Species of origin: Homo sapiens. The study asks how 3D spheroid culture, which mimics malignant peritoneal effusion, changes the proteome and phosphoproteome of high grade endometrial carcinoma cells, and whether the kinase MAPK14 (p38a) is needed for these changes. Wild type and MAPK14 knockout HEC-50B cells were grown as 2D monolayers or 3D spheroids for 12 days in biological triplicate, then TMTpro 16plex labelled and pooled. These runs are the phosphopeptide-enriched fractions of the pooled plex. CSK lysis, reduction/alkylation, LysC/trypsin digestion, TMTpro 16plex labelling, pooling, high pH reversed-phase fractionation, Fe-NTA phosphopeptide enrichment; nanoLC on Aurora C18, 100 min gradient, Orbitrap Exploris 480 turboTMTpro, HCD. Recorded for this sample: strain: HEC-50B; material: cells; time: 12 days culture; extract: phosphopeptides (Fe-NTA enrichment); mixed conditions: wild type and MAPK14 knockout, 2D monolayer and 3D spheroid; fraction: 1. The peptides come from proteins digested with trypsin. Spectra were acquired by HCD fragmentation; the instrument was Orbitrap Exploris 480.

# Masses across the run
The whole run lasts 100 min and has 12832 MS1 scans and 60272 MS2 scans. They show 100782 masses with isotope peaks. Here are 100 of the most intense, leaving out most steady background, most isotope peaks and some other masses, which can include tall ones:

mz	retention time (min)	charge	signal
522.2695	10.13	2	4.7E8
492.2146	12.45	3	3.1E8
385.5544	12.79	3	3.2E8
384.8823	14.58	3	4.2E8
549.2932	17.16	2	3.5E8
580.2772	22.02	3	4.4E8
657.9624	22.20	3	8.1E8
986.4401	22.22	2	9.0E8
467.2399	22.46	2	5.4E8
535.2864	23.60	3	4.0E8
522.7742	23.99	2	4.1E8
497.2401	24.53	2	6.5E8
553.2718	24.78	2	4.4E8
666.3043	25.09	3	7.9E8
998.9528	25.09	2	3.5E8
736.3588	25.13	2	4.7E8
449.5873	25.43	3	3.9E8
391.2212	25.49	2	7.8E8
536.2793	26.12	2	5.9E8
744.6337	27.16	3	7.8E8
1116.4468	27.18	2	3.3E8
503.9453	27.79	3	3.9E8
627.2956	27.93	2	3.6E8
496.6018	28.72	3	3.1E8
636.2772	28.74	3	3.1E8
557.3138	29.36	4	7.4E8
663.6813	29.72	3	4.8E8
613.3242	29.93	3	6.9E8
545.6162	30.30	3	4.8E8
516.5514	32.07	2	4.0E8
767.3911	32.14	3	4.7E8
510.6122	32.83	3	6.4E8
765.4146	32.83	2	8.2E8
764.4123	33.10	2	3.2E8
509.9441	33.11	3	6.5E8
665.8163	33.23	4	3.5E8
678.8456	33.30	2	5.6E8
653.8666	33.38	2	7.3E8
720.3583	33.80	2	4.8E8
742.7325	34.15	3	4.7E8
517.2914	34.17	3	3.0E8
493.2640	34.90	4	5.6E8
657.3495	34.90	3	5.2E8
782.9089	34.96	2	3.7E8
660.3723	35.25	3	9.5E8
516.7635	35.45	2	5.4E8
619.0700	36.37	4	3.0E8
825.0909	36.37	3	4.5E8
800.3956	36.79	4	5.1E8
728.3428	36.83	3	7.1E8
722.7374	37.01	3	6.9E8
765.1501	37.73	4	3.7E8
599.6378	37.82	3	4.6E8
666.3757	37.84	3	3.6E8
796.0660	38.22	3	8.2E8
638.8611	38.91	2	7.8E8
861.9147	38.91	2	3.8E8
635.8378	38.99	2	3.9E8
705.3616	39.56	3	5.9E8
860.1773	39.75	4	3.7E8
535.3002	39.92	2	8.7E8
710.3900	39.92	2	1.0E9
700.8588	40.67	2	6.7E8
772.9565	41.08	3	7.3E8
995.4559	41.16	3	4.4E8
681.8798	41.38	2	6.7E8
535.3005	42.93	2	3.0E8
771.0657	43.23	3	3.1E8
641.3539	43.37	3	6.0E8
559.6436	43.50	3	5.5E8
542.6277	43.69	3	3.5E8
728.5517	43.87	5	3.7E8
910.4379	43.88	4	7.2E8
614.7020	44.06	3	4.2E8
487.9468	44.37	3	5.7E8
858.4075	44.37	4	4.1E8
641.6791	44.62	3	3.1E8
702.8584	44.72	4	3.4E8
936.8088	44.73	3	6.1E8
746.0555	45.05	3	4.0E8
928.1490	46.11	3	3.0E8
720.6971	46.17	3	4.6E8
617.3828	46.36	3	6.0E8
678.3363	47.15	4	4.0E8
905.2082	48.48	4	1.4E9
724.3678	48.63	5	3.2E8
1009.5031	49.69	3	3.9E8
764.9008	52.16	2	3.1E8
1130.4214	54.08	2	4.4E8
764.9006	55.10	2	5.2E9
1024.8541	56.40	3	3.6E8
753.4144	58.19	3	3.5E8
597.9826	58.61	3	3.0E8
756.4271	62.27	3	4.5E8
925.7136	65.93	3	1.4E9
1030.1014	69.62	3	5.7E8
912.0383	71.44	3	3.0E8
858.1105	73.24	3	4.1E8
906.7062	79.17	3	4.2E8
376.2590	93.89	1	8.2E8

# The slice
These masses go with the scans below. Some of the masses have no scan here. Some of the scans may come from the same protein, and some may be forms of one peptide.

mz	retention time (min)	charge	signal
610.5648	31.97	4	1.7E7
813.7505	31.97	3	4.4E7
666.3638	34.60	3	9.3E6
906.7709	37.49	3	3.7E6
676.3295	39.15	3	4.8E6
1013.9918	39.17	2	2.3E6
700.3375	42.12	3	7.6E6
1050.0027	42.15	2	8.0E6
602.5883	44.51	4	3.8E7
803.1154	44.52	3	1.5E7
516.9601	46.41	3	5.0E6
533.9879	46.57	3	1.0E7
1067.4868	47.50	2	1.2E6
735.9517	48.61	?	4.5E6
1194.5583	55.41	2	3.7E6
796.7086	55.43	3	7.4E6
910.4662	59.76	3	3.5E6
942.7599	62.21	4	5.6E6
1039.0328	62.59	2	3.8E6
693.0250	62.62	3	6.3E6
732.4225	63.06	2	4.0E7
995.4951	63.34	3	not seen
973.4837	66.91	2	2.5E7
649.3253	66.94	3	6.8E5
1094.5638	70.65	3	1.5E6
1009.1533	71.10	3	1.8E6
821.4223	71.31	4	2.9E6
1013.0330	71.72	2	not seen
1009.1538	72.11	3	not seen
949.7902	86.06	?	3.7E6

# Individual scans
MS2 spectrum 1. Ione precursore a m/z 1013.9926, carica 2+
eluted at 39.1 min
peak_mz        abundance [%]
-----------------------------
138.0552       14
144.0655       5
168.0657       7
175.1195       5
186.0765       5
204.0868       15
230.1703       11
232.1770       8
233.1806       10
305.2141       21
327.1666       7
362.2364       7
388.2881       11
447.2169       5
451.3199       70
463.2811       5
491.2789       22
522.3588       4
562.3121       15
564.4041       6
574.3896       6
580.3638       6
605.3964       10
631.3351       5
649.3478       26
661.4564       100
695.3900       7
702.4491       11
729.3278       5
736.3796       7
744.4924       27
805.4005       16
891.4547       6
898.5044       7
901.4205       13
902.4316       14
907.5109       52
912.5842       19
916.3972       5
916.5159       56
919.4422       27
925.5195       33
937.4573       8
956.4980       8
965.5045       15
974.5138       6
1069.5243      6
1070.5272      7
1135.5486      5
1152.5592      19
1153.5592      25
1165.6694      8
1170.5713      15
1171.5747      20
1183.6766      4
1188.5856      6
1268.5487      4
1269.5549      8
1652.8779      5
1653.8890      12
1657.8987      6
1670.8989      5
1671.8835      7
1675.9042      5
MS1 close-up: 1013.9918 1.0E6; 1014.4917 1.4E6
Top candidate: (+304.21)-GEASSS(+79.97)NPAT(+79.97)PIK(+304.21) (highly likely, 95%)
What each peak is:
mz,ion
661.4564,y3
451.3199,y1
744.4924,y4-H3PO4
919.4422,b7-H3PO4
649.3478,b4
491.2789,b2
305.2141,cleaved tag
912.5842,y6-H3PO4
805.4005,b6-H3PO4
562.3121,b3
362.2364,b1
736.3796,b5
564.4041,y2
631.3351,b4-H2O
463.2811,a2
1268.5487,b10-H3PO4

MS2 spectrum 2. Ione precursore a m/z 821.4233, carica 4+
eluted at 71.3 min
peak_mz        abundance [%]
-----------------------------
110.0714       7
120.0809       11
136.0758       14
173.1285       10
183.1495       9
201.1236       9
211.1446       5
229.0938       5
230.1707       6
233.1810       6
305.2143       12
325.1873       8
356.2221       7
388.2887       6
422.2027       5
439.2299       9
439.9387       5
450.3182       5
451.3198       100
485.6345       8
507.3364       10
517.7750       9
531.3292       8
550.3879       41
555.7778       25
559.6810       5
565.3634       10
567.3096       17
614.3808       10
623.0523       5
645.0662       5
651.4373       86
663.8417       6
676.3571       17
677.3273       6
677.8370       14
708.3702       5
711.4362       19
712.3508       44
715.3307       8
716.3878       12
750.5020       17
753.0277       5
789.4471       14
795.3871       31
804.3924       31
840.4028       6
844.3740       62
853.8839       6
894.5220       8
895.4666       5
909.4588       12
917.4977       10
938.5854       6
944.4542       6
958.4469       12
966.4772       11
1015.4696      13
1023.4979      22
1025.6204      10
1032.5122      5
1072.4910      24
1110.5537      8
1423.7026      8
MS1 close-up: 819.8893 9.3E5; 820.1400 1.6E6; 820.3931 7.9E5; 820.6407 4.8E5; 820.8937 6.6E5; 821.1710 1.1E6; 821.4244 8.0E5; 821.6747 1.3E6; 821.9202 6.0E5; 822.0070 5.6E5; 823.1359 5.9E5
Top candidate: (+304.21)-FDGSENRPFS(+79.97)PSPLNNISSTVTVK(+304.21) selected as M+1 (highly likely, 95%)
What each peak is:
mz,ion
451.3198,y1
651.4373,y3
844.3740,b12-H2O(2+)
712.3508,b10-H3PO4(2+)
550.3879,y2
804.3924,b12-H3PO4(2+)
555.7778,b7(2+)
1072.4910,b16(2+)
1023.4979,b16-H3PO4(2+)
750.5020,y4
567.3096,b2
677.8370,b9(2+)
1015.4696,b15(2+)
958.4469,b14(2+)
305.2143,cleaved tag
909.4588,b14-H3PO4(2+)
120.0809,Imm-F
966.4772,b15-H3PO4(2+)
173.1285,int IS-CO
1025.6204,y7
439.2299,int PLNN
183.1495,int PL-CO
201.1236,int IS
325.1873,int PLN
1110.5537,b7
1423.7026,b10-H3PO4
938.5854,y6
840.4028,b5
211.1446,int PL
229.0938,int NN

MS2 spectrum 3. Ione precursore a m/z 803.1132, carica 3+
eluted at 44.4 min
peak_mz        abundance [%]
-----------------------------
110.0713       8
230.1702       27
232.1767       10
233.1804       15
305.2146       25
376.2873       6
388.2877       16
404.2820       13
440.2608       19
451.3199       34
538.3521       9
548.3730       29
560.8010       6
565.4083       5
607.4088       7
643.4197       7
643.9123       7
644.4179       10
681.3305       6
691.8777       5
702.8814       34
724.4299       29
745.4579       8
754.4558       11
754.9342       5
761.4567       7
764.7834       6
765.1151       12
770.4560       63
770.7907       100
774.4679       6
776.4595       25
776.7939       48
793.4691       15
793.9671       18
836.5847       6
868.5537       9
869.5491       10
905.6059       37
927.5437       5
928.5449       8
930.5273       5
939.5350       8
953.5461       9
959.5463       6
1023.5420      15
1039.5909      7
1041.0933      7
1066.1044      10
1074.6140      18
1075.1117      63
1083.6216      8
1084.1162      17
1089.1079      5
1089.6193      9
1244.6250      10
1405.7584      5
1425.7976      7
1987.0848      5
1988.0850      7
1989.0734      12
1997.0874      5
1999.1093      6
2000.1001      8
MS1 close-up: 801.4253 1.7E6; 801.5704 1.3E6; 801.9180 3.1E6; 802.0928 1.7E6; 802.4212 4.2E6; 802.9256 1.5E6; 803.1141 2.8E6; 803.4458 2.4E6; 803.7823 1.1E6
Top candidate: (+304.21)-VK(+304.21)S(+79.97)PQRPSDWSK(+304.21) (almost certain, 99%)
What each peak is:
mz,ion
770.7907,p-H3PO4(3+) isotope
770.4560,p-H3PO4(3+)
905.6059,b3-H3PO4
451.3199,y1
702.8814,y9(2+)
724.4299,y3
305.2146,cleaved tag
793.9671,b9-H3PO4(2+) isotope
793.4691,b9-H3PO4(2+)
1023.5420,y6
404.2820,b1
644.4179,b6-H3PO4(2+) isotope
538.3521,y2
953.5461,y11-H3PO4(2+)
643.9123,b6-H3PO4(2+)
836.5847,b2
681.3305,int PQRPSD
376.2873,a1

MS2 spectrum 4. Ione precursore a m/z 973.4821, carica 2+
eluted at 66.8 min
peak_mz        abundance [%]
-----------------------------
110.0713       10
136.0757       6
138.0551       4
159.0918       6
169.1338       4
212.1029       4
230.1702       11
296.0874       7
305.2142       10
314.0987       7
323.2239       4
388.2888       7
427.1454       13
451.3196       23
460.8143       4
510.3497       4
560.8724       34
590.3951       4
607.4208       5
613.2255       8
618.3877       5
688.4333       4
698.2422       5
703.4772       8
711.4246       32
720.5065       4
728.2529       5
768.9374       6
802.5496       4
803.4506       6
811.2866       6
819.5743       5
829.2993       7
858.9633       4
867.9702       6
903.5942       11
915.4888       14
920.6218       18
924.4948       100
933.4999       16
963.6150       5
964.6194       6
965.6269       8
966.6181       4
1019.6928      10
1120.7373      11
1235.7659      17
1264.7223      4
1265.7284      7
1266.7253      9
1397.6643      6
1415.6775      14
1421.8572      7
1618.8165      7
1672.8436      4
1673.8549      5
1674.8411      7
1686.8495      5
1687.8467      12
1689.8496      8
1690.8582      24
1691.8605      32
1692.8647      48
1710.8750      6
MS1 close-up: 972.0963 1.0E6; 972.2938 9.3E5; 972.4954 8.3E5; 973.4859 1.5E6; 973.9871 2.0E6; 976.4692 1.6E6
Top candidate: (+42.01)-AES(+79.97)DWDTVTVLRK(+304.21) (almost certain, 99%)
What each peak is:
mz,ion
924.4948,p-H3PO4(2+)
560.8724,y7(2+)
711.4246,y9(2+)
451.3196,y1
920.6218,y5
1235.7659,y8
427.1454,b4-H3PO4
1120.7373,y7
903.5942,y5-NH3
305.2142,cleaved tag
1019.6928,y6
613.2255,b5-H3PO4
703.4772,y3-NH3
829.2993,b7-H3PO4
1421.8572,y9
1397.6643,b12-H3PO4
768.9374,y10(2+)
867.9702,y12-H3PO4(2+)
159.0918,Imm-W
803.4506,y11-H3PO4(2+)
618.3877,y8(2+)
607.4208,y2
728.2529,b6-H3PO4
1686.8495,y11-NH3
819.5743,y4
720.5065,y3
590.3951,y2-NH3
802.5496,y4-NH3
510.3497,y6(2+)

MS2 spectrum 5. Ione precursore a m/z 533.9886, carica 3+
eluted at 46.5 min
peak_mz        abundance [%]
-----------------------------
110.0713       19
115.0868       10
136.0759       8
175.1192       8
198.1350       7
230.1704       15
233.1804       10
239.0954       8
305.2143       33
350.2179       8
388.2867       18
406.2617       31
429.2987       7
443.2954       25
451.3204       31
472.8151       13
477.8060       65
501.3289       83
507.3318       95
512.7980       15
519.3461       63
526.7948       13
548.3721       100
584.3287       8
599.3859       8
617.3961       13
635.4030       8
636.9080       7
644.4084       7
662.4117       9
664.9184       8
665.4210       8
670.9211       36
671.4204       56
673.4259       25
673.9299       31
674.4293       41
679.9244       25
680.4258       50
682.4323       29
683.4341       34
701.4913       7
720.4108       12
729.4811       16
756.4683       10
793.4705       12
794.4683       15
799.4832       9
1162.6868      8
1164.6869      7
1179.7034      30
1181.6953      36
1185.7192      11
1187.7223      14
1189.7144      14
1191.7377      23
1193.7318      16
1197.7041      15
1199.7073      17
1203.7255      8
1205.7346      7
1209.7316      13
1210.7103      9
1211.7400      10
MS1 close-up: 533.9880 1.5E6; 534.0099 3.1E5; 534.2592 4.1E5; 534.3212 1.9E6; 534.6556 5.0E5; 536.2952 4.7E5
Top candidate: (+304.21)-TLPIRS(+79.97)PK(+304.21) (almost certain, 99%)
What each peak is:
mz,ion
548.3721,y2
501.3289,p-H3PO4(3+)
477.8060,b6-H3PO4(2+)
519.3461,b2
305.2143,cleaved tag
406.2617,b1
451.3204,y1
443.2954,b5(2+)
729.4811,b4
526.7948,b6(2+)
617.3961,y3-H3PO4
701.4913,a4

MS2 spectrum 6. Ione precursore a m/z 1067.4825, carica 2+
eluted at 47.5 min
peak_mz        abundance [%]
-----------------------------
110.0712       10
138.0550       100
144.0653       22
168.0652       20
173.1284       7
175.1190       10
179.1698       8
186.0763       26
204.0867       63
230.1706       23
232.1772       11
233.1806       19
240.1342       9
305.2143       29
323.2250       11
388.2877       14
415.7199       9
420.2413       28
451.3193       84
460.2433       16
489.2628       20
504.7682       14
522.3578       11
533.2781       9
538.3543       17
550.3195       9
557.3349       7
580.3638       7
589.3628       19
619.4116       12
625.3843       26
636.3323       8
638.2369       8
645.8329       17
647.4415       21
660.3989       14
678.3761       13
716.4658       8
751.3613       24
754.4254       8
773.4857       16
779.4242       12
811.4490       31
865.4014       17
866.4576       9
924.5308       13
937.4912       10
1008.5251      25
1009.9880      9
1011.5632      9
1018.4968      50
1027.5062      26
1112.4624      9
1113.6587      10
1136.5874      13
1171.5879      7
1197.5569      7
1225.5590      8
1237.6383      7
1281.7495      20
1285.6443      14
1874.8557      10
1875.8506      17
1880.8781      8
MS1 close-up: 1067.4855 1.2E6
Top candidate: (+304.21)-DS(+79.97)FDNC(+57.02)SLGESSK(+304.21) (almost certain, 99%)
What each peak is:
mz,ion
451.3193,y1
1018.4968,p-H3PO4(2+)
811.4490,y5
305.2143,cleaved tag
420.2413,b1
625.3843,y3
751.3613,b4-H3PO4
489.2628,b2-H3PO4
865.4014,b5-H3PO4
538.3543,y2
1285.6443,y9
924.5308,y6
1112.4624,b7-H3PO4
1011.5632,y7
754.4254,y4
636.3323,b3-H3PO4
1171.5879,y8

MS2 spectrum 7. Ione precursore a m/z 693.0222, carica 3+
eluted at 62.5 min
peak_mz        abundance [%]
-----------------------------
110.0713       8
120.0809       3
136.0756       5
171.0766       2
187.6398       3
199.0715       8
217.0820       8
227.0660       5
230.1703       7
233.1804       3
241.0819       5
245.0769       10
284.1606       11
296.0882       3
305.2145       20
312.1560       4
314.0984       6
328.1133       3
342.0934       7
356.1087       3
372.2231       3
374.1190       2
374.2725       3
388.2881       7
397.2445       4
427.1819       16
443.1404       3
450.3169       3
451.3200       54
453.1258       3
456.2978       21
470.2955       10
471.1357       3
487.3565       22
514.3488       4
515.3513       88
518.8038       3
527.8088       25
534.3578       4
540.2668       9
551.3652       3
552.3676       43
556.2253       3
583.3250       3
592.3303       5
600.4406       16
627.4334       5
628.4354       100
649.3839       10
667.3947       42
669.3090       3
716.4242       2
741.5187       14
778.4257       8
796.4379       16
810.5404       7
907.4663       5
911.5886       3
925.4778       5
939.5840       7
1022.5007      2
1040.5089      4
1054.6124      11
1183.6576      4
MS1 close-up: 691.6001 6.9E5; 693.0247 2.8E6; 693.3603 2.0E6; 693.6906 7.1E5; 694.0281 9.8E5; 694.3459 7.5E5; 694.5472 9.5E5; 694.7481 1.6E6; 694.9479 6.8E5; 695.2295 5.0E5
Top candidate: (+304.21)-PLLLS(+79.97)EDEEDTK(+304.21) (almost certain, 99%)
What each peak is:
mz,ion
628.4354,b3
515.3513,b2
451.3200,y1
552.3676,y2
667.3947,y3
487.3565,a2
305.2145,cleaved tag
600.4406,a3
796.4379,y4
741.5187,b4
1054.6124,b7-H3PO4
245.0769,int ED
649.3839,y3-H2O
778.4257,y4-H2O
217.0820,int DT
199.0715,int DT-H2O
939.5840,b6-H3PO4
810.5404,b5-H3PO4
227.0660,int ED-H2O
925.4778,y5
907.4663,y5-H2O
1040.5089,y6
1183.6576,b8-H3PO4
534.3578,y2-H2O
356.1087,int EDE-H2O
374.2725,a1
374.1190,int EDE
1022.5007,y6-H2O

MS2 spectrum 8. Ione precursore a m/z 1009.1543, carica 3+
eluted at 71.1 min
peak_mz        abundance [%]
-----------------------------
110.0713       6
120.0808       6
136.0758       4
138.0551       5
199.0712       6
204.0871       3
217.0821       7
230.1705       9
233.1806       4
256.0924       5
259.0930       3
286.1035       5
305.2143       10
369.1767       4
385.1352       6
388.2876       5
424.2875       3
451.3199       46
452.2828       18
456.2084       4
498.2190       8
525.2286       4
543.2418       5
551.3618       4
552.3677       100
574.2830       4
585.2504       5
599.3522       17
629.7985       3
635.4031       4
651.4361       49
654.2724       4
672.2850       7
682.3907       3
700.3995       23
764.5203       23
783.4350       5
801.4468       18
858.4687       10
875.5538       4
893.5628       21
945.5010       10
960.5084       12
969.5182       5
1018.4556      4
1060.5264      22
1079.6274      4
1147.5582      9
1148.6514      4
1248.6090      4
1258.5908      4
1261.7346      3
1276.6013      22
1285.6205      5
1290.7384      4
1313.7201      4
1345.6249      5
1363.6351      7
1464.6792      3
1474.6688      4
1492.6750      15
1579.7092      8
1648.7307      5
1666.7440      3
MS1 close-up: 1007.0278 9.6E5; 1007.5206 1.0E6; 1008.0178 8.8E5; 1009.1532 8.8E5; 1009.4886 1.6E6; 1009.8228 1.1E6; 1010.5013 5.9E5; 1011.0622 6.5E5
Top candidate: (+304.21)-FFTTGSDSESESSLS(+79.97)GEELVTK(+304.21) (highly likely, 95%)
What each peak is:
mz,ion
552.3677,y2
651.4361,y3
451.3199,y1
764.5203,y4
700.3995,b3
1060.5264,b7
1276.6013,b9
893.5628,y5
801.4468,b4
452.2828,b1
599.3522,b2
1492.6750,b11
305.2143,cleaved tag
945.5010,b6
858.4687,b5
1147.5582,b8
1579.7092,b12
1363.6351,b10
217.0821,int SE
199.0712,int SE-H2O
120.0808,Imm-F
783.4350,b4-H2O
1648.7307,b13-H2O
1345.6249,b10-H2O
1474.6688,b11-H2O
1258.5908,b9-H2O
1079.6274,y7
875.5538,y5-H2O
1248.6090,a9
1148.6514,y8-H3PO4
1666.7440,b13
424.2875,a1
682.3907,b3-H2O
1464.6792,a11
259.0930,int EE
1261.7346,y9-H3PO4

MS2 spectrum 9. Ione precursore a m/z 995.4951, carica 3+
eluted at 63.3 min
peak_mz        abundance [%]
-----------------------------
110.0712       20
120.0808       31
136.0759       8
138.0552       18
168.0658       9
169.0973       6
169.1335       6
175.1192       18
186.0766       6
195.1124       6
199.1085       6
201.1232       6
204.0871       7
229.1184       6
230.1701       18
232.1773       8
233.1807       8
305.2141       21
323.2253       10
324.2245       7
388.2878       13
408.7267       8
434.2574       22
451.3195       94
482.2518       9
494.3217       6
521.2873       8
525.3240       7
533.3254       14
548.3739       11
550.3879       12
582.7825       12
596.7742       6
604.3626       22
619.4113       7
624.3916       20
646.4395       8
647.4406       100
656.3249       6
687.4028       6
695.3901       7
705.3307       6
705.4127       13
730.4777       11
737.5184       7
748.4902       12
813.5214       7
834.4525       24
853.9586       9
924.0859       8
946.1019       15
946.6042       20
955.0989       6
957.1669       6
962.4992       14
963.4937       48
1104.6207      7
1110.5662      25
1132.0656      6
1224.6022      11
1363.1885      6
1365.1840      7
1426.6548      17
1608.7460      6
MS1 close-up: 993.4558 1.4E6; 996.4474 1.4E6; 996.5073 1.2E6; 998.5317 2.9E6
Top candidate: (+304.21)-EVATEEFNSDISLS(+79.97)DNTTPVK(+304.21) (about even, 50%); alternatively (+304.21)-EVATEEFNSDIS(+79.97)LSDNTTPVK(+304.21) (less likely, 35%); alternatively (+304.21)-EVATEEFNSDISLSDNT(+79.97)TPVK(+304.21) (less likely, 10%)
What each peak is (top candidate):
mz,ion
647.4406,y3
451.3195,y1
963.4937,b6
120.0808,Imm-F
1110.5662,b7
834.4525,b5
434.2574,b1
604.3626,b3
305.2141,cleaved tag
1426.6548,b10
962.4992,y15-H3PO4(2+)
533.3254,b2
705.4127,b4
748.4902,y4
550.3879,y2
1224.6022,b8
730.4777,y4-H2O
324.2245,y3(2+)
229.1184,int DI
687.4028,b4-H2O
199.1085,int TP
201.1232,int IS

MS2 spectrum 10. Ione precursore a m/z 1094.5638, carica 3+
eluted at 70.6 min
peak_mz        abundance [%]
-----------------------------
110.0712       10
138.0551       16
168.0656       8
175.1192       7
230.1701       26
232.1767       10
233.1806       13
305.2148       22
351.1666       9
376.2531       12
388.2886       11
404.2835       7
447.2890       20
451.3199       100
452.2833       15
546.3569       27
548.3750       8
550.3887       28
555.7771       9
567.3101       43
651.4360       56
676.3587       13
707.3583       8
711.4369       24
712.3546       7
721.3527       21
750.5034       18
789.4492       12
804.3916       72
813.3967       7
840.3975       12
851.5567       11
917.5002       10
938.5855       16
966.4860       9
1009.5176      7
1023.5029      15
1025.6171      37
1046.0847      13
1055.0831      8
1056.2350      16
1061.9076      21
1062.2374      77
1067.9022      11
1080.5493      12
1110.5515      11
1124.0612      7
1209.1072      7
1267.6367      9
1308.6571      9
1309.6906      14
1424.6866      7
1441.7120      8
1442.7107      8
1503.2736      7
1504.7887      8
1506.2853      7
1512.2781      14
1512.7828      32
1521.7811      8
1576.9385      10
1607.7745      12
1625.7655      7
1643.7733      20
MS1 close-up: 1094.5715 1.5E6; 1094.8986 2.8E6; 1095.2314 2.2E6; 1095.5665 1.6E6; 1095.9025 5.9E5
Top candidate: (+304.21)-FDGSENRPFSPS(+79.97)PLNNISSTVTVK(+304.21) (almost certain, 98%)
What each peak is:
mz,ion
451.3199,y1
1062.2374,p-H3PO4(3+) isotope
804.3916,b12-H3PO4(2+)
651.4360,y3
567.3101,b2
1025.6171,y7
550.3887,y2
305.2148,cleaved tag
1061.9076,p-H3PO4(3+)
721.3527,b10(2+)
750.5034,y4
938.5855,y6
452.2833,b1
1023.5029,b16-H3PO4(2+)
1607.7745,b12-H3PO4
1110.5515,b7
851.5567,y5
555.7771,b7(2+)
966.4860,b15-H3PO4(2+)
1442.7107,b10 isotope
1441.7120,b10
1424.6866,b10-NH3
712.3546,b10-H2O(2+)

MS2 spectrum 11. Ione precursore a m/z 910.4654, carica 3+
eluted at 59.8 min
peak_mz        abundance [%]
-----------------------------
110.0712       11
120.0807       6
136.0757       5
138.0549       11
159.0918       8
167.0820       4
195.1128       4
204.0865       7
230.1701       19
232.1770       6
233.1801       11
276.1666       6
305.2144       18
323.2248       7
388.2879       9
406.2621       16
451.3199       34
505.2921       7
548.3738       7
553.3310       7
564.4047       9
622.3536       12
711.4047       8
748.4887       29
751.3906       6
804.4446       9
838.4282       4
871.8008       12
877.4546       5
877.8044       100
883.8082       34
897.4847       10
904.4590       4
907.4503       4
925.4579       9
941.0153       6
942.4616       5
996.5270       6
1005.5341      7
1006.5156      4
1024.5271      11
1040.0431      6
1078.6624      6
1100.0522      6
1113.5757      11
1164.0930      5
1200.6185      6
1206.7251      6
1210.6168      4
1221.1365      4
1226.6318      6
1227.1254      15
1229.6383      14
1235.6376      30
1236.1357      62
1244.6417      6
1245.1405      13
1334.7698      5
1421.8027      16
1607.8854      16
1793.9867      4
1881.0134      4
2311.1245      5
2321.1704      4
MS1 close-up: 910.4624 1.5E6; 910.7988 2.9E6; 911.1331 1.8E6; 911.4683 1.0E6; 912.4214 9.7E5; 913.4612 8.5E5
Top candidate: (+304.21)-TFS(+79.97)ESSVWSQQSSRPSLK(+304.21) (highly likely, 95%)
What each peak is:
mz,ion
877.8044,p-H3PO4(3+)
451.3199,y1
748.4887,y4
305.2144,cleaved tag
1421.8027,y10
406.2621,b1
1607.8854,y11
622.3536,b3-H3PO4
1024.5271,b7-H3PO4
1113.5757,y17-H3PO4(2+)
564.4047,y2
925.4579,b6-H3PO4
804.4446,y11(2+)
159.0918,Imm-W
711.4047,y10(2+)
553.3310,b2
1005.5341,y15(2+)
751.3906,b4-H3PO4
941.0153,y14(2+)
1040.0431,y16-H3PO4(2+)
120.0807,Imm-F
996.5270,y15-H2O(2+)
1078.6624,y7
942.4616,b14-H3PO4(2+)
1334.7698,y9
838.4282,b5-H3PO4
1881.0134,y14
904.4590,p-H2O(3+)
1210.6168,b8-H3PO4
1793.9867,y13

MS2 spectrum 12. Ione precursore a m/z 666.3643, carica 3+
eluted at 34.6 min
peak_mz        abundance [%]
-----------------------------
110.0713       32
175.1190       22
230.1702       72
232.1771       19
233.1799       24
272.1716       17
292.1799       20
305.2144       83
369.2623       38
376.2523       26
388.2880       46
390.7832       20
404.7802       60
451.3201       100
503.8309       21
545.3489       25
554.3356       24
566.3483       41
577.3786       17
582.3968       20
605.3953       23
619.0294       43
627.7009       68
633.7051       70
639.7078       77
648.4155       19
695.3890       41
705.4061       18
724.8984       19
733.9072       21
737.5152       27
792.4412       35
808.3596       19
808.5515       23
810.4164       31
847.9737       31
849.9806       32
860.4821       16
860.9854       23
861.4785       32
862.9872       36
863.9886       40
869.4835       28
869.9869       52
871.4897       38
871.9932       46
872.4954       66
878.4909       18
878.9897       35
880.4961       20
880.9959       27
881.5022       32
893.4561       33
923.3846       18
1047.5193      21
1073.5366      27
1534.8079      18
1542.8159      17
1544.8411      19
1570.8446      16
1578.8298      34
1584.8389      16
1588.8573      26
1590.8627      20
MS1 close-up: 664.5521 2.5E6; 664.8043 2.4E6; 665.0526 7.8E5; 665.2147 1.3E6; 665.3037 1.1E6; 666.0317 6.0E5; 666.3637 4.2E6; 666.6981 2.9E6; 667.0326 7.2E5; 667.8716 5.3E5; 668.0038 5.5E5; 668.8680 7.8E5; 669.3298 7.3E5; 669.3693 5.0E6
Top candidate: (+304.21)-K(+304.21)APTT(+79.97)DEDK(+304.21) (almost certain, 98%)
What each peak is:
mz,ion
451.3201,y1
305.2144,cleaved tag
633.7051,p-H3PO4(3+)
404.7802,b2(2+)
566.3483,y2
695.3890,y3
369.2623,b1(2+)
893.4561,y5-H3PO4
810.4164,y4
737.5152,b1
545.3489,b5-H3PO4(2+)
808.5515,b2
503.8309,b4(2+)
724.8984,b8-H3PO4(2+)

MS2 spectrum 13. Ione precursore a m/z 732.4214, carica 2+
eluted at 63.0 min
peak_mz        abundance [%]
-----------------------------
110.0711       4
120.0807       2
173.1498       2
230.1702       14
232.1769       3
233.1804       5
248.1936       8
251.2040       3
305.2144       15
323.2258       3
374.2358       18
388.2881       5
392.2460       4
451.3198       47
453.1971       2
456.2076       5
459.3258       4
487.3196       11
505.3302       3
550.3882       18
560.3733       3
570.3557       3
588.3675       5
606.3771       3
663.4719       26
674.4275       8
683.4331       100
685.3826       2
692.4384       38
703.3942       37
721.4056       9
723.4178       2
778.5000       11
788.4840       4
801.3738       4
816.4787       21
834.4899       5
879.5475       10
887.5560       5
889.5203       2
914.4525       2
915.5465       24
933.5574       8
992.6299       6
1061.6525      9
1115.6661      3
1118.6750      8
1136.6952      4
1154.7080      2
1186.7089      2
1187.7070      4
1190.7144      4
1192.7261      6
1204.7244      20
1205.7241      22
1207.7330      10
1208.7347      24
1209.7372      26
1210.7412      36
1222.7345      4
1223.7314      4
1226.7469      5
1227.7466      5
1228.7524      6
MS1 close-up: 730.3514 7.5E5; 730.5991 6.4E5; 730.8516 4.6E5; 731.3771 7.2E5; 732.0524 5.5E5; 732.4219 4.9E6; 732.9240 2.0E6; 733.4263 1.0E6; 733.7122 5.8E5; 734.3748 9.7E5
Top candidate: (+304.21)-S(+79.97)LESIVK(+304.21) (about even, 45%); alternatively (+304.21)-SLES(+79.97)IVK(+304.21) (about even, 40%)
What each peak is (top candidate):
mz,ion
683.4331,p-H3PO4(2+)
451.3198,y1
703.3942,b4-H3PO4
663.4719,y3
915.5465,b6-H3PO4
816.4787,b5-H3PO4
550.3882,y2
305.2144,cleaved tag
487.3196,b2-H3PO4
879.5475,y5
992.6299,y6
801.3738,b4
723.4178,p-H2O(2+)
914.4525,b5

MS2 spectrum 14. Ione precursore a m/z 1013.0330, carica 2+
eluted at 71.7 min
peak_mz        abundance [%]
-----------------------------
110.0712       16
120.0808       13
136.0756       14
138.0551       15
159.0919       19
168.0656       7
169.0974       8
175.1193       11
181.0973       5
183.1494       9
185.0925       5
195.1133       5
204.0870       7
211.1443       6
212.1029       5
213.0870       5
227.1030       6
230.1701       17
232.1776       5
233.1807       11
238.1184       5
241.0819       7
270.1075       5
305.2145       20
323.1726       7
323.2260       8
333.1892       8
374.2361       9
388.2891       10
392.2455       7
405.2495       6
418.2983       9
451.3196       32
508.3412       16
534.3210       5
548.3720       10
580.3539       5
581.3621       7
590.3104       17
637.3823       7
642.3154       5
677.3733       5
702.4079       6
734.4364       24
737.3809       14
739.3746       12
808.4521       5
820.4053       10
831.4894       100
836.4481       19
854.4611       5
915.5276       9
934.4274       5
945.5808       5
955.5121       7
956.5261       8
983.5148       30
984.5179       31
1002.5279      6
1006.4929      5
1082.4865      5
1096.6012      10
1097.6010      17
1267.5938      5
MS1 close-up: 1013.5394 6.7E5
Top candidate: (+304.21)-ST(+79.97)DFVFIPPEGK(+304.21) (more likely than not, 75%); alternatively (+304.21)-S(+79.97)TDFVFIPPEGK(+304.21) (less likely, 25%)
What each peak is (top candidate):
mz,ion
831.4894,y5
451.3196,y1
984.5179,b6-H3PO4 isotope
983.5148,b6-H3PO4
734.4364,y4
305.2145,cleaved tag
836.4481,b5-H3PO4
590.3104,b3-H3PO4
508.3412,y2
737.3809,b4-H3PO4
120.0808,Imm-F
1096.6012,b7-H3PO4
183.1494,int IP-CO
392.2455,b1
637.3823,y3
211.1443,int IP
227.1030,int PE
934.4274,b5
195.1133,int PP

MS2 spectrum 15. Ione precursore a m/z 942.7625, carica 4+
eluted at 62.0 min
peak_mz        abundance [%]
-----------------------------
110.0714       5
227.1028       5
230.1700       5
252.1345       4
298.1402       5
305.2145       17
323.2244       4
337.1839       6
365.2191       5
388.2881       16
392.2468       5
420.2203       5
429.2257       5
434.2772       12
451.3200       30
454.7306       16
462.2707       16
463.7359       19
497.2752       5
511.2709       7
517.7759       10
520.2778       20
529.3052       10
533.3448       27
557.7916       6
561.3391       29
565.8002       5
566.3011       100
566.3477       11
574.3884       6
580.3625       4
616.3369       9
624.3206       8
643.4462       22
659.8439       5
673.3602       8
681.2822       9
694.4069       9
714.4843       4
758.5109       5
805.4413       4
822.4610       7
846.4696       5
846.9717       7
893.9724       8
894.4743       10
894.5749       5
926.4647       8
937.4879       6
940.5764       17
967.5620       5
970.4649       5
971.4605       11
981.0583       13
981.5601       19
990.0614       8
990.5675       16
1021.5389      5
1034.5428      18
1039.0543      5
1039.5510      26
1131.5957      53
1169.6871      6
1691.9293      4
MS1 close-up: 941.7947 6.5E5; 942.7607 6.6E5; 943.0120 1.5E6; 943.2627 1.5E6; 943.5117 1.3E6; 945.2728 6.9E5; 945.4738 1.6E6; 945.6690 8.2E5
Top candidate: (+304.21)-SHSGPS(+79.97)SLPEAPLK(+304.21)PPGPLVPPDQQDK(+304.21) (about even, 55%); alternatively (+304.21)-SHSGPSS(+79.97)LPEAPLK(+304.21)PPGPLVPPDQQDK(+304.21) (about even, 45%)
What each peak is (top candidate):
mz,ion
566.3011,y7(2+)
1131.5957,y7
451.3200,y1
561.3391,int PPGPLV
1039.5510,b8-H3PO4
643.4462,int PLK(+304.21)
520.2778,b8-H3PO4(2+)
463.7359,b7-H3PO4(2+)
1034.5428,y6
305.2145,cleaved tag
940.5764,int PEAPLK(+304.21)
990.5675,b14-H3PO4(2+) isotope
462.2707,int PPGPL
566.3477,y2
529.3052,b2
517.7759,y6(2+)
681.2822,int PPDQQD
694.4069,y3
616.3369,b3
990.0614,b14-H3PO4(2+)
926.4647,b7-H3PO4
673.3602,b4
822.4610,y4
846.9717,y13(2+) isotope
937.4879,y5
337.1839,b4(2+)
557.7916,y7-NH3(2+)
298.1402,int PEA
1039.0543,b14(2+)
846.4696,y13(2+)
392.2468,b1
365.2191,int PGPL
420.2203,b6-H3PO4(2+)
227.1028,int PE
894.5749,int PLK(+304.21)PPG
110.0714,Imm-H
805.4413,y4-NH3
252.1345,int PPG
714.4843,int APLK(+304.21)
1691.9293,y13

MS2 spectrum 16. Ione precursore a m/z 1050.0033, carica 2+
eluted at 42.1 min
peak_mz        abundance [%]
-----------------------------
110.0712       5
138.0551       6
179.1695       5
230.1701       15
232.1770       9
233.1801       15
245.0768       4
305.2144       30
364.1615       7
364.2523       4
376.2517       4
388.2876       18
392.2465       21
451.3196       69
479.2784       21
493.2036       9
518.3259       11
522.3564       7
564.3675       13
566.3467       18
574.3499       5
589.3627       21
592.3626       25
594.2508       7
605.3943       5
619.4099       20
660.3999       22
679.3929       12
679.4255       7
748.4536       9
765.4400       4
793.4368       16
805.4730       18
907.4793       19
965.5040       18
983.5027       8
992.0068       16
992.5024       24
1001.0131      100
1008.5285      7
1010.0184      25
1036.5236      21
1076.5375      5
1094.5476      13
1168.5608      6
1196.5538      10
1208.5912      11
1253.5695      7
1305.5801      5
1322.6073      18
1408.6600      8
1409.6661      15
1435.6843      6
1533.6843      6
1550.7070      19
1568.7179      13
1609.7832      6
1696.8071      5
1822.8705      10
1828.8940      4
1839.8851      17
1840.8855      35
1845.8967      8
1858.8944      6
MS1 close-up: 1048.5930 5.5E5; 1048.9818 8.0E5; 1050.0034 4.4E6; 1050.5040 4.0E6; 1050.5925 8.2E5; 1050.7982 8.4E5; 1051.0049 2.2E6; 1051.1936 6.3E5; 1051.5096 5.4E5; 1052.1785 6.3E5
Top candidate: (+304.21)-SSLSNNEC(+57.02)GS(+79.97)LDK(+304.21) (almost certain, 99%)
What each peak is:
mz,ion
1001.0131,p-H3PO4(2+)
451.3196,y1
305.2144,cleaved tag
592.3626,b3
1036.5236,b7
479.2784,b2
392.2465,b1
1550.7070,b12-H3PO4
907.4793,b6
965.5040,y6-H3PO4
805.4730,y5-H3PO4
566.3467,y2
1322.6073,b10-H3PO4
793.4368,b5
1409.6661,y10-H3PO4
1094.5476,y7-H3PO4
564.3675,a3
679.3929,b4
1208.5912,y8-H3PO4
1196.5538,b8
748.4536,y4-H3PO4
679.4255,y3
1008.5285,a7
1253.5695,b9
1435.6843,b11-H3PO4
1609.7832,y12-H3PO4
1168.5608,a8
574.3499,b3-H2O
364.2523,a1
765.4400,a5

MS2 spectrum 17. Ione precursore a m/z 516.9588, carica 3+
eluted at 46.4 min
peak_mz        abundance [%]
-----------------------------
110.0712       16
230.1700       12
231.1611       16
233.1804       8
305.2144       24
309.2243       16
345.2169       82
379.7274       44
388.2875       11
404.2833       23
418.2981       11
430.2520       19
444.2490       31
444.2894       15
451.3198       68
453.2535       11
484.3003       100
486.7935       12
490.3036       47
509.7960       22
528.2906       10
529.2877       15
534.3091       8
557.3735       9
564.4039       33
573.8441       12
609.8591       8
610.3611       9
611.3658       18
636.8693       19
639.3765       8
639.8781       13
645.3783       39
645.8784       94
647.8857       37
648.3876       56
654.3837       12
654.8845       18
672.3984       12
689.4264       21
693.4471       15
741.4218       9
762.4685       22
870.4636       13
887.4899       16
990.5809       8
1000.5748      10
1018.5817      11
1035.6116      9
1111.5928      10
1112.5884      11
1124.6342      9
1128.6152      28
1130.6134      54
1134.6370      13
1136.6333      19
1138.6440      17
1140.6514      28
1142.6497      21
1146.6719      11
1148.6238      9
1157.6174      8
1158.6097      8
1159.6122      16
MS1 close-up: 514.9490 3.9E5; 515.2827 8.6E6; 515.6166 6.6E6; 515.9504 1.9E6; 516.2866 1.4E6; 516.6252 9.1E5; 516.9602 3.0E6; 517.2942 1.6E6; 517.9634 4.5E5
Top candidate: (+304.21)-RLDS(+79.97)ELK(+304.21) (almost certain, 99%)
What each peak is:
mz,ion
484.3003,p-H3PO4(3+)
345.2169,b3(2+)
451.3198,y1
379.7274,b4-H3PO4(2+)
564.4039,y2
444.2490,b5-H3PO4(2+)
305.2144,cleaved tag
762.4685,y4-H3PO4
689.4264,b3
231.1611,b1(2+)
887.4899,b5-H3PO4
693.4471,y3
672.3984,b3-NH3
1000.5748,b6-H3PO4
557.3735,b2-NH3
990.5809,y6-H3PO4

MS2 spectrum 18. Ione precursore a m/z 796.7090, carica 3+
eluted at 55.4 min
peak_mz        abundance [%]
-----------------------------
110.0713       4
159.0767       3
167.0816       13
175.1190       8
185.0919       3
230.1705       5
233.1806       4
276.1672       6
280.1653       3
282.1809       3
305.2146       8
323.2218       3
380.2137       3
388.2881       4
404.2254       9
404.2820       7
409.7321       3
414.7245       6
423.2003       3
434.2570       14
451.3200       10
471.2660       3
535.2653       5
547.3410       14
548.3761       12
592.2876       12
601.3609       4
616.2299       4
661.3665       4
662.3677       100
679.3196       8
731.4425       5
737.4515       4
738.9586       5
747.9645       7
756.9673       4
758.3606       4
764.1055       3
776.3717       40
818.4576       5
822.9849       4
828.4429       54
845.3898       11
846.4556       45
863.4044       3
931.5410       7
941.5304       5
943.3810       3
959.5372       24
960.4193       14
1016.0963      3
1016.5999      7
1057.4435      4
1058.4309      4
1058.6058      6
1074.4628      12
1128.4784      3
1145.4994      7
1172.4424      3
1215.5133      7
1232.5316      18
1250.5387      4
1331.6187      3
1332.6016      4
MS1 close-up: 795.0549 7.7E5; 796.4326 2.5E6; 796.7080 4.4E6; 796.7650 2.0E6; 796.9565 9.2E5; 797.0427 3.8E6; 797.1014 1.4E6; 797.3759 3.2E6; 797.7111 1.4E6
Top candidate: (+304.21)-ELDPSLVSANDS(+79.97)PSGMQTR (almost certain, 99%)
What each peak is:
mz,ion
662.3677,b3
828.4429,b5-H2O
846.4556,b5
776.3717,y7
959.5372,b6
1232.5316,y12-H3PO4
960.4193,y9-H3PO4
434.2570,b1
547.3410,b2
167.0816,int PS-H2O
592.2876,y5
1074.4628,y10-H3PO4
845.3898,y8-H3PO4
404.2254,y3
175.1190,y1
679.3196,y6
305.2146,cleaved tag
1145.4994,y11-H3PO4
931.5410,a6
1058.6058,b7
276.1672,y2
941.5304,b6-H2O
535.2653,y4
818.4576,a5
758.3606,y7-H2O
185.0919,int PS
423.2003,y8-H3PO4(2+)
1172.4424,y10
159.0767,int SA

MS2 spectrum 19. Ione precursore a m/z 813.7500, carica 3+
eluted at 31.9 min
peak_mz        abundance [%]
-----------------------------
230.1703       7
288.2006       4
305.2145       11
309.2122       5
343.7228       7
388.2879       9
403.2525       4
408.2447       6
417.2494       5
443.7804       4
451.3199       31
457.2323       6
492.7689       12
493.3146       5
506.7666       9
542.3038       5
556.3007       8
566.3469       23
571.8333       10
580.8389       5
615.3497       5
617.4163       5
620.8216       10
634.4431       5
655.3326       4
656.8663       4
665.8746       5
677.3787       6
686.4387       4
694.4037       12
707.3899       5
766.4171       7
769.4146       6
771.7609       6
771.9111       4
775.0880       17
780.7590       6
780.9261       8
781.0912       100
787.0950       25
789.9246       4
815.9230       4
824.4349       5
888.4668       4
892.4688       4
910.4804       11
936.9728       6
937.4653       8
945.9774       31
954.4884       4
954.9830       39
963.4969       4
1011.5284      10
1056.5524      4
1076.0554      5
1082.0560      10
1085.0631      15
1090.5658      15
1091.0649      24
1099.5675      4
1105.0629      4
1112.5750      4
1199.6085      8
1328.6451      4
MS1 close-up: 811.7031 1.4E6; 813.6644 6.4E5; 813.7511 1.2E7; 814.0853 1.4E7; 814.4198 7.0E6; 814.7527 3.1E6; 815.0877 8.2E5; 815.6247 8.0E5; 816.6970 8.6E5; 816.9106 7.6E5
Top candidate: (+304.21)-RRS(+79.97)EVVESTTESQDK(+304.21) (almost certain, 99%)
What each peak is:
mz,ion
781.0912,p-H3PO4(3+)
451.3199,y1
945.9774,b14-H3PO4(2+)
566.3469,y2
694.4037,y3
910.4804,y5
305.2145,cleaved tag
571.8333,b7-H3PO4(2+)
1011.5284,y6
620.8216,b7(2+)
506.7666,b5(2+)
780.9261,b11-H3PO4(2+)
1199.6085,y8
556.3007,b6(2+)
343.7228,b3-H3PO4(2+)
457.2323,b4(2+)
677.3787,y3-NH3
408.2447,b4-H3PO4(2+)
824.4349,b12-H3PO4(2+)
615.3497,b8-H3PO4(2+)
617.4163,b2
309.2122,b2(2+)
665.8746,b9-H3PO4(2+)
1328.6451,y9
655.3326,b8-H2O(2+)
686.4387,b3-H3PO4
1112.5750,y7
892.4688,y5-H2O
888.4668,b13-H3PO4(2+)

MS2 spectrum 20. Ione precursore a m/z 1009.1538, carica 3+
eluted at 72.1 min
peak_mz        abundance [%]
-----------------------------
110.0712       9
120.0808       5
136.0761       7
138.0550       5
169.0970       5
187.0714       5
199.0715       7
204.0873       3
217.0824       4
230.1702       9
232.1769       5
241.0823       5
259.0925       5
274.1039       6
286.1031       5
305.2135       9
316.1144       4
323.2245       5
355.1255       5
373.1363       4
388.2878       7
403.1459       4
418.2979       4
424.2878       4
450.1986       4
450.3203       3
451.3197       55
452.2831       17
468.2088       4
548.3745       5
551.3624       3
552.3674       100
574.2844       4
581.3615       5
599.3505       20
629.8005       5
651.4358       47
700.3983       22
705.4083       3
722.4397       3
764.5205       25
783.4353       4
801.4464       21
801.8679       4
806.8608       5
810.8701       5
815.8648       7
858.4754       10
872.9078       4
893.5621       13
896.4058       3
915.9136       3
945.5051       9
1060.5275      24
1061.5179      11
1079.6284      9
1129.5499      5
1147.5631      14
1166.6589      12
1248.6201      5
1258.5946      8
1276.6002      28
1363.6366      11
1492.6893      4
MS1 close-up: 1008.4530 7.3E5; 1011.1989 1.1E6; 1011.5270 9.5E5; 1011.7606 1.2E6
The same precursor as scan 8. A modification may sit on another residue here, which would move the fragments between the two sites. Shared peaks include scan 8's b10, b11, y1, y2, y3, y4, y5 and y7.
Top candidate: (+304.21)-FFTTGSDSESESS(+79.97)LSGEELVTK(+304.21) (about even, 50%); alternatively (+304.21)-FFTTGSDSESES(+79.97)SLSGEELVTK(+304.21) (about even, 45%)
What each peak is (top candidate):
mz,ion
552.3674,y2
451.3197,y1
651.4358,y3
1276.6002,b9
764.5205,y4
1060.5275,b7
700.3983,b3
801.4464,b4
599.3505,b2
452.2831,b1
1147.5631,b8
893.5621,y5
1166.6589,y8
1363.6366,b10
858.4754,b5
945.5051,b6
1079.6284,y7
305.2135,cleaved tag
1258.5946,b9-H2O
199.0715,int SE-H2O
274.1039,int SGE
241.0823,int EE-H2O
187.0714,int GE
120.0808,Imm-F
259.0925,int EE
1129.5499,b8-H2O
403.1459,int SGEE
316.1144,int GEE
1492.6893,b11
783.4353,b4-H2O
217.0824,int SE
424.2878,a1

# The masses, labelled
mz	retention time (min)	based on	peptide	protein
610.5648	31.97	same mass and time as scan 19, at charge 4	(+304.21)-RRS(+79.97)EVVESTTESQDK(+304.21)	RIF1
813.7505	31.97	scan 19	(+304.21)-RRS(+79.97)EVVESTTESQDK(+304.21)	RIF1
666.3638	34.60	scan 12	(+304.21)-K(+304.21)APTT(+79.97)DEDK(+304.21)	EIF3CL (or a close relative)
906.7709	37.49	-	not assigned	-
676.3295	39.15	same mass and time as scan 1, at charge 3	(+304.21)-GEASSS(+79.97)NPAT(+79.97)PIK(+304.21)	GOLGA3
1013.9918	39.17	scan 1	(+304.21)-GEASSS(+79.97)NPAT(+79.97)PIK(+304.21)	GOLGA3
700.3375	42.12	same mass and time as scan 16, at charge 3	(+304.21)-SSLSNNEC(+57.02)GS(+79.97)LDK(+304.21)	RIF1
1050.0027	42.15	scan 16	(+304.21)-SSLSNNEC(+57.02)GS(+79.97)LDK(+304.21)	RIF1
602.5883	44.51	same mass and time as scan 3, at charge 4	(+304.21)-VK(+304.21)S(+79.97)PQRPSDWSK(+304.21)	RIF1
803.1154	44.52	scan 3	(+304.21)-VK(+304.21)S(+79.97)PQRPSDWSK(+304.21)	RIF1
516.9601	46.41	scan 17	(+304.21)-RLDS(+79.97)ELK(+304.21)	GOLGA3 (or a close relative)
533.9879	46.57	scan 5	(+304.21)-TLPIRS(+79.97)PK(+304.21)	RIF1
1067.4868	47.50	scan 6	(+304.21)-DS(+79.97)FDNC(+57.02)SLGESSK(+304.21)	RIF1
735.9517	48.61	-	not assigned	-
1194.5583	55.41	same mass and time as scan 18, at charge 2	(+304.21)-ELDPSLVSANDS(+79.97)PSGMQTR	RIF1
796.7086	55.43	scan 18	(+304.21)-ELDPSLVSANDS(+79.97)PSGMQTR	RIF1
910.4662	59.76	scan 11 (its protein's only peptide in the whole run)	(+304.21)-TFS(+79.97)ESSVWSQQSSRPSLK(+304.21)	ABCC4 (rests on one peptide)
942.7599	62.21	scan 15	(+304.21)-SHSGPS(+79.97)SLPEAPLK(+304.21)PPGPLVPPDQQDK(+304.21) (site uncertain)	GOLGA3
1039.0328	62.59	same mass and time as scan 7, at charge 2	(+304.21)-PLLLS(+79.97)EDEEDTK(+304.21)	EIF3CL (or a close relative)
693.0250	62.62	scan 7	(+304.21)-PLLLS(+79.97)EDEEDTK(+304.21)	EIF3CL (or a close relative)
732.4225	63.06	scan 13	(+304.21)-S(+79.97)LESIVK(+304.21) (site uncertain)	RIF1
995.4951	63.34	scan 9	(+304.21)-EVATEEFNSDISLS(+79.97)DNTTPVK(+304.21) (site uncertain)	RIF1
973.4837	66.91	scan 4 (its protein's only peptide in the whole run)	(+42.01)-AES(+79.97)DWDTVTVLRK(+304.21)	EDF1 (rests on one peptide)
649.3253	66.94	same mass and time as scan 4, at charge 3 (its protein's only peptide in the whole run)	(+42.01)-AES(+79.97)DWDTVTVLRK(+304.21)	EDF1 (rests on one peptide)
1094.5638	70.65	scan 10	(+304.21)-FDGSENRPFSPS(+79.97)PLNNISSTVTVK(+304.21)	RIF1
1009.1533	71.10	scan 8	(+304.21)-FFTTGSDSESESSLS(+79.97)GEELVTK(+304.21)	EIF3CL (or a close relative)
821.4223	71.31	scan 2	(+304.21)-FDGSENRPFS(+79.97)PSPLNNISSTVTVK(+304.21) selected as M+1	RIF1
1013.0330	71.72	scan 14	(+304.21)-ST(+79.97)DFVFIPPEGK(+304.21) (site uncertain)	RIF1
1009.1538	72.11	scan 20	(+304.21)-FFTTGSDSESESS(+79.97)LSGEELVTK(+304.21) (site uncertain)	EIF3CL (or a close relative)
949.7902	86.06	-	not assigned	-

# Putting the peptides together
- Scans 1, 15 and 17: 3 peptides of Golgin subfamily A member 3 (GOLGA3, Q08378). These scans cover residues 16-42, 875-881 and 1387-1399 of its 1498 residues. 1 of the peptides could also come from a close relative.
- Scans 2, 3, 5, 6, 9, 10, 13, 14, 16, 18 and 19: 10 peptides of Telomere-associated protein RIF1 (RIF1, Q5UIP0). These scans cover residues 533-539, 780-791, 1046-1057, 1148-1160, 1227-1250, 1420-1434, 1687-1699, 1963-1983, 2150-2168 and 2343-2350 of its 2472 residues.
- Scans 7, 8, 12 and 20: 3 peptides of Eukaryotic translation initiation factor 3 subunit C-like protein (EIF3CL, B5ME19). These scans cover residues 4-25, 35-46 and 259-267 of its 914 residues. Each could also come from a close relative.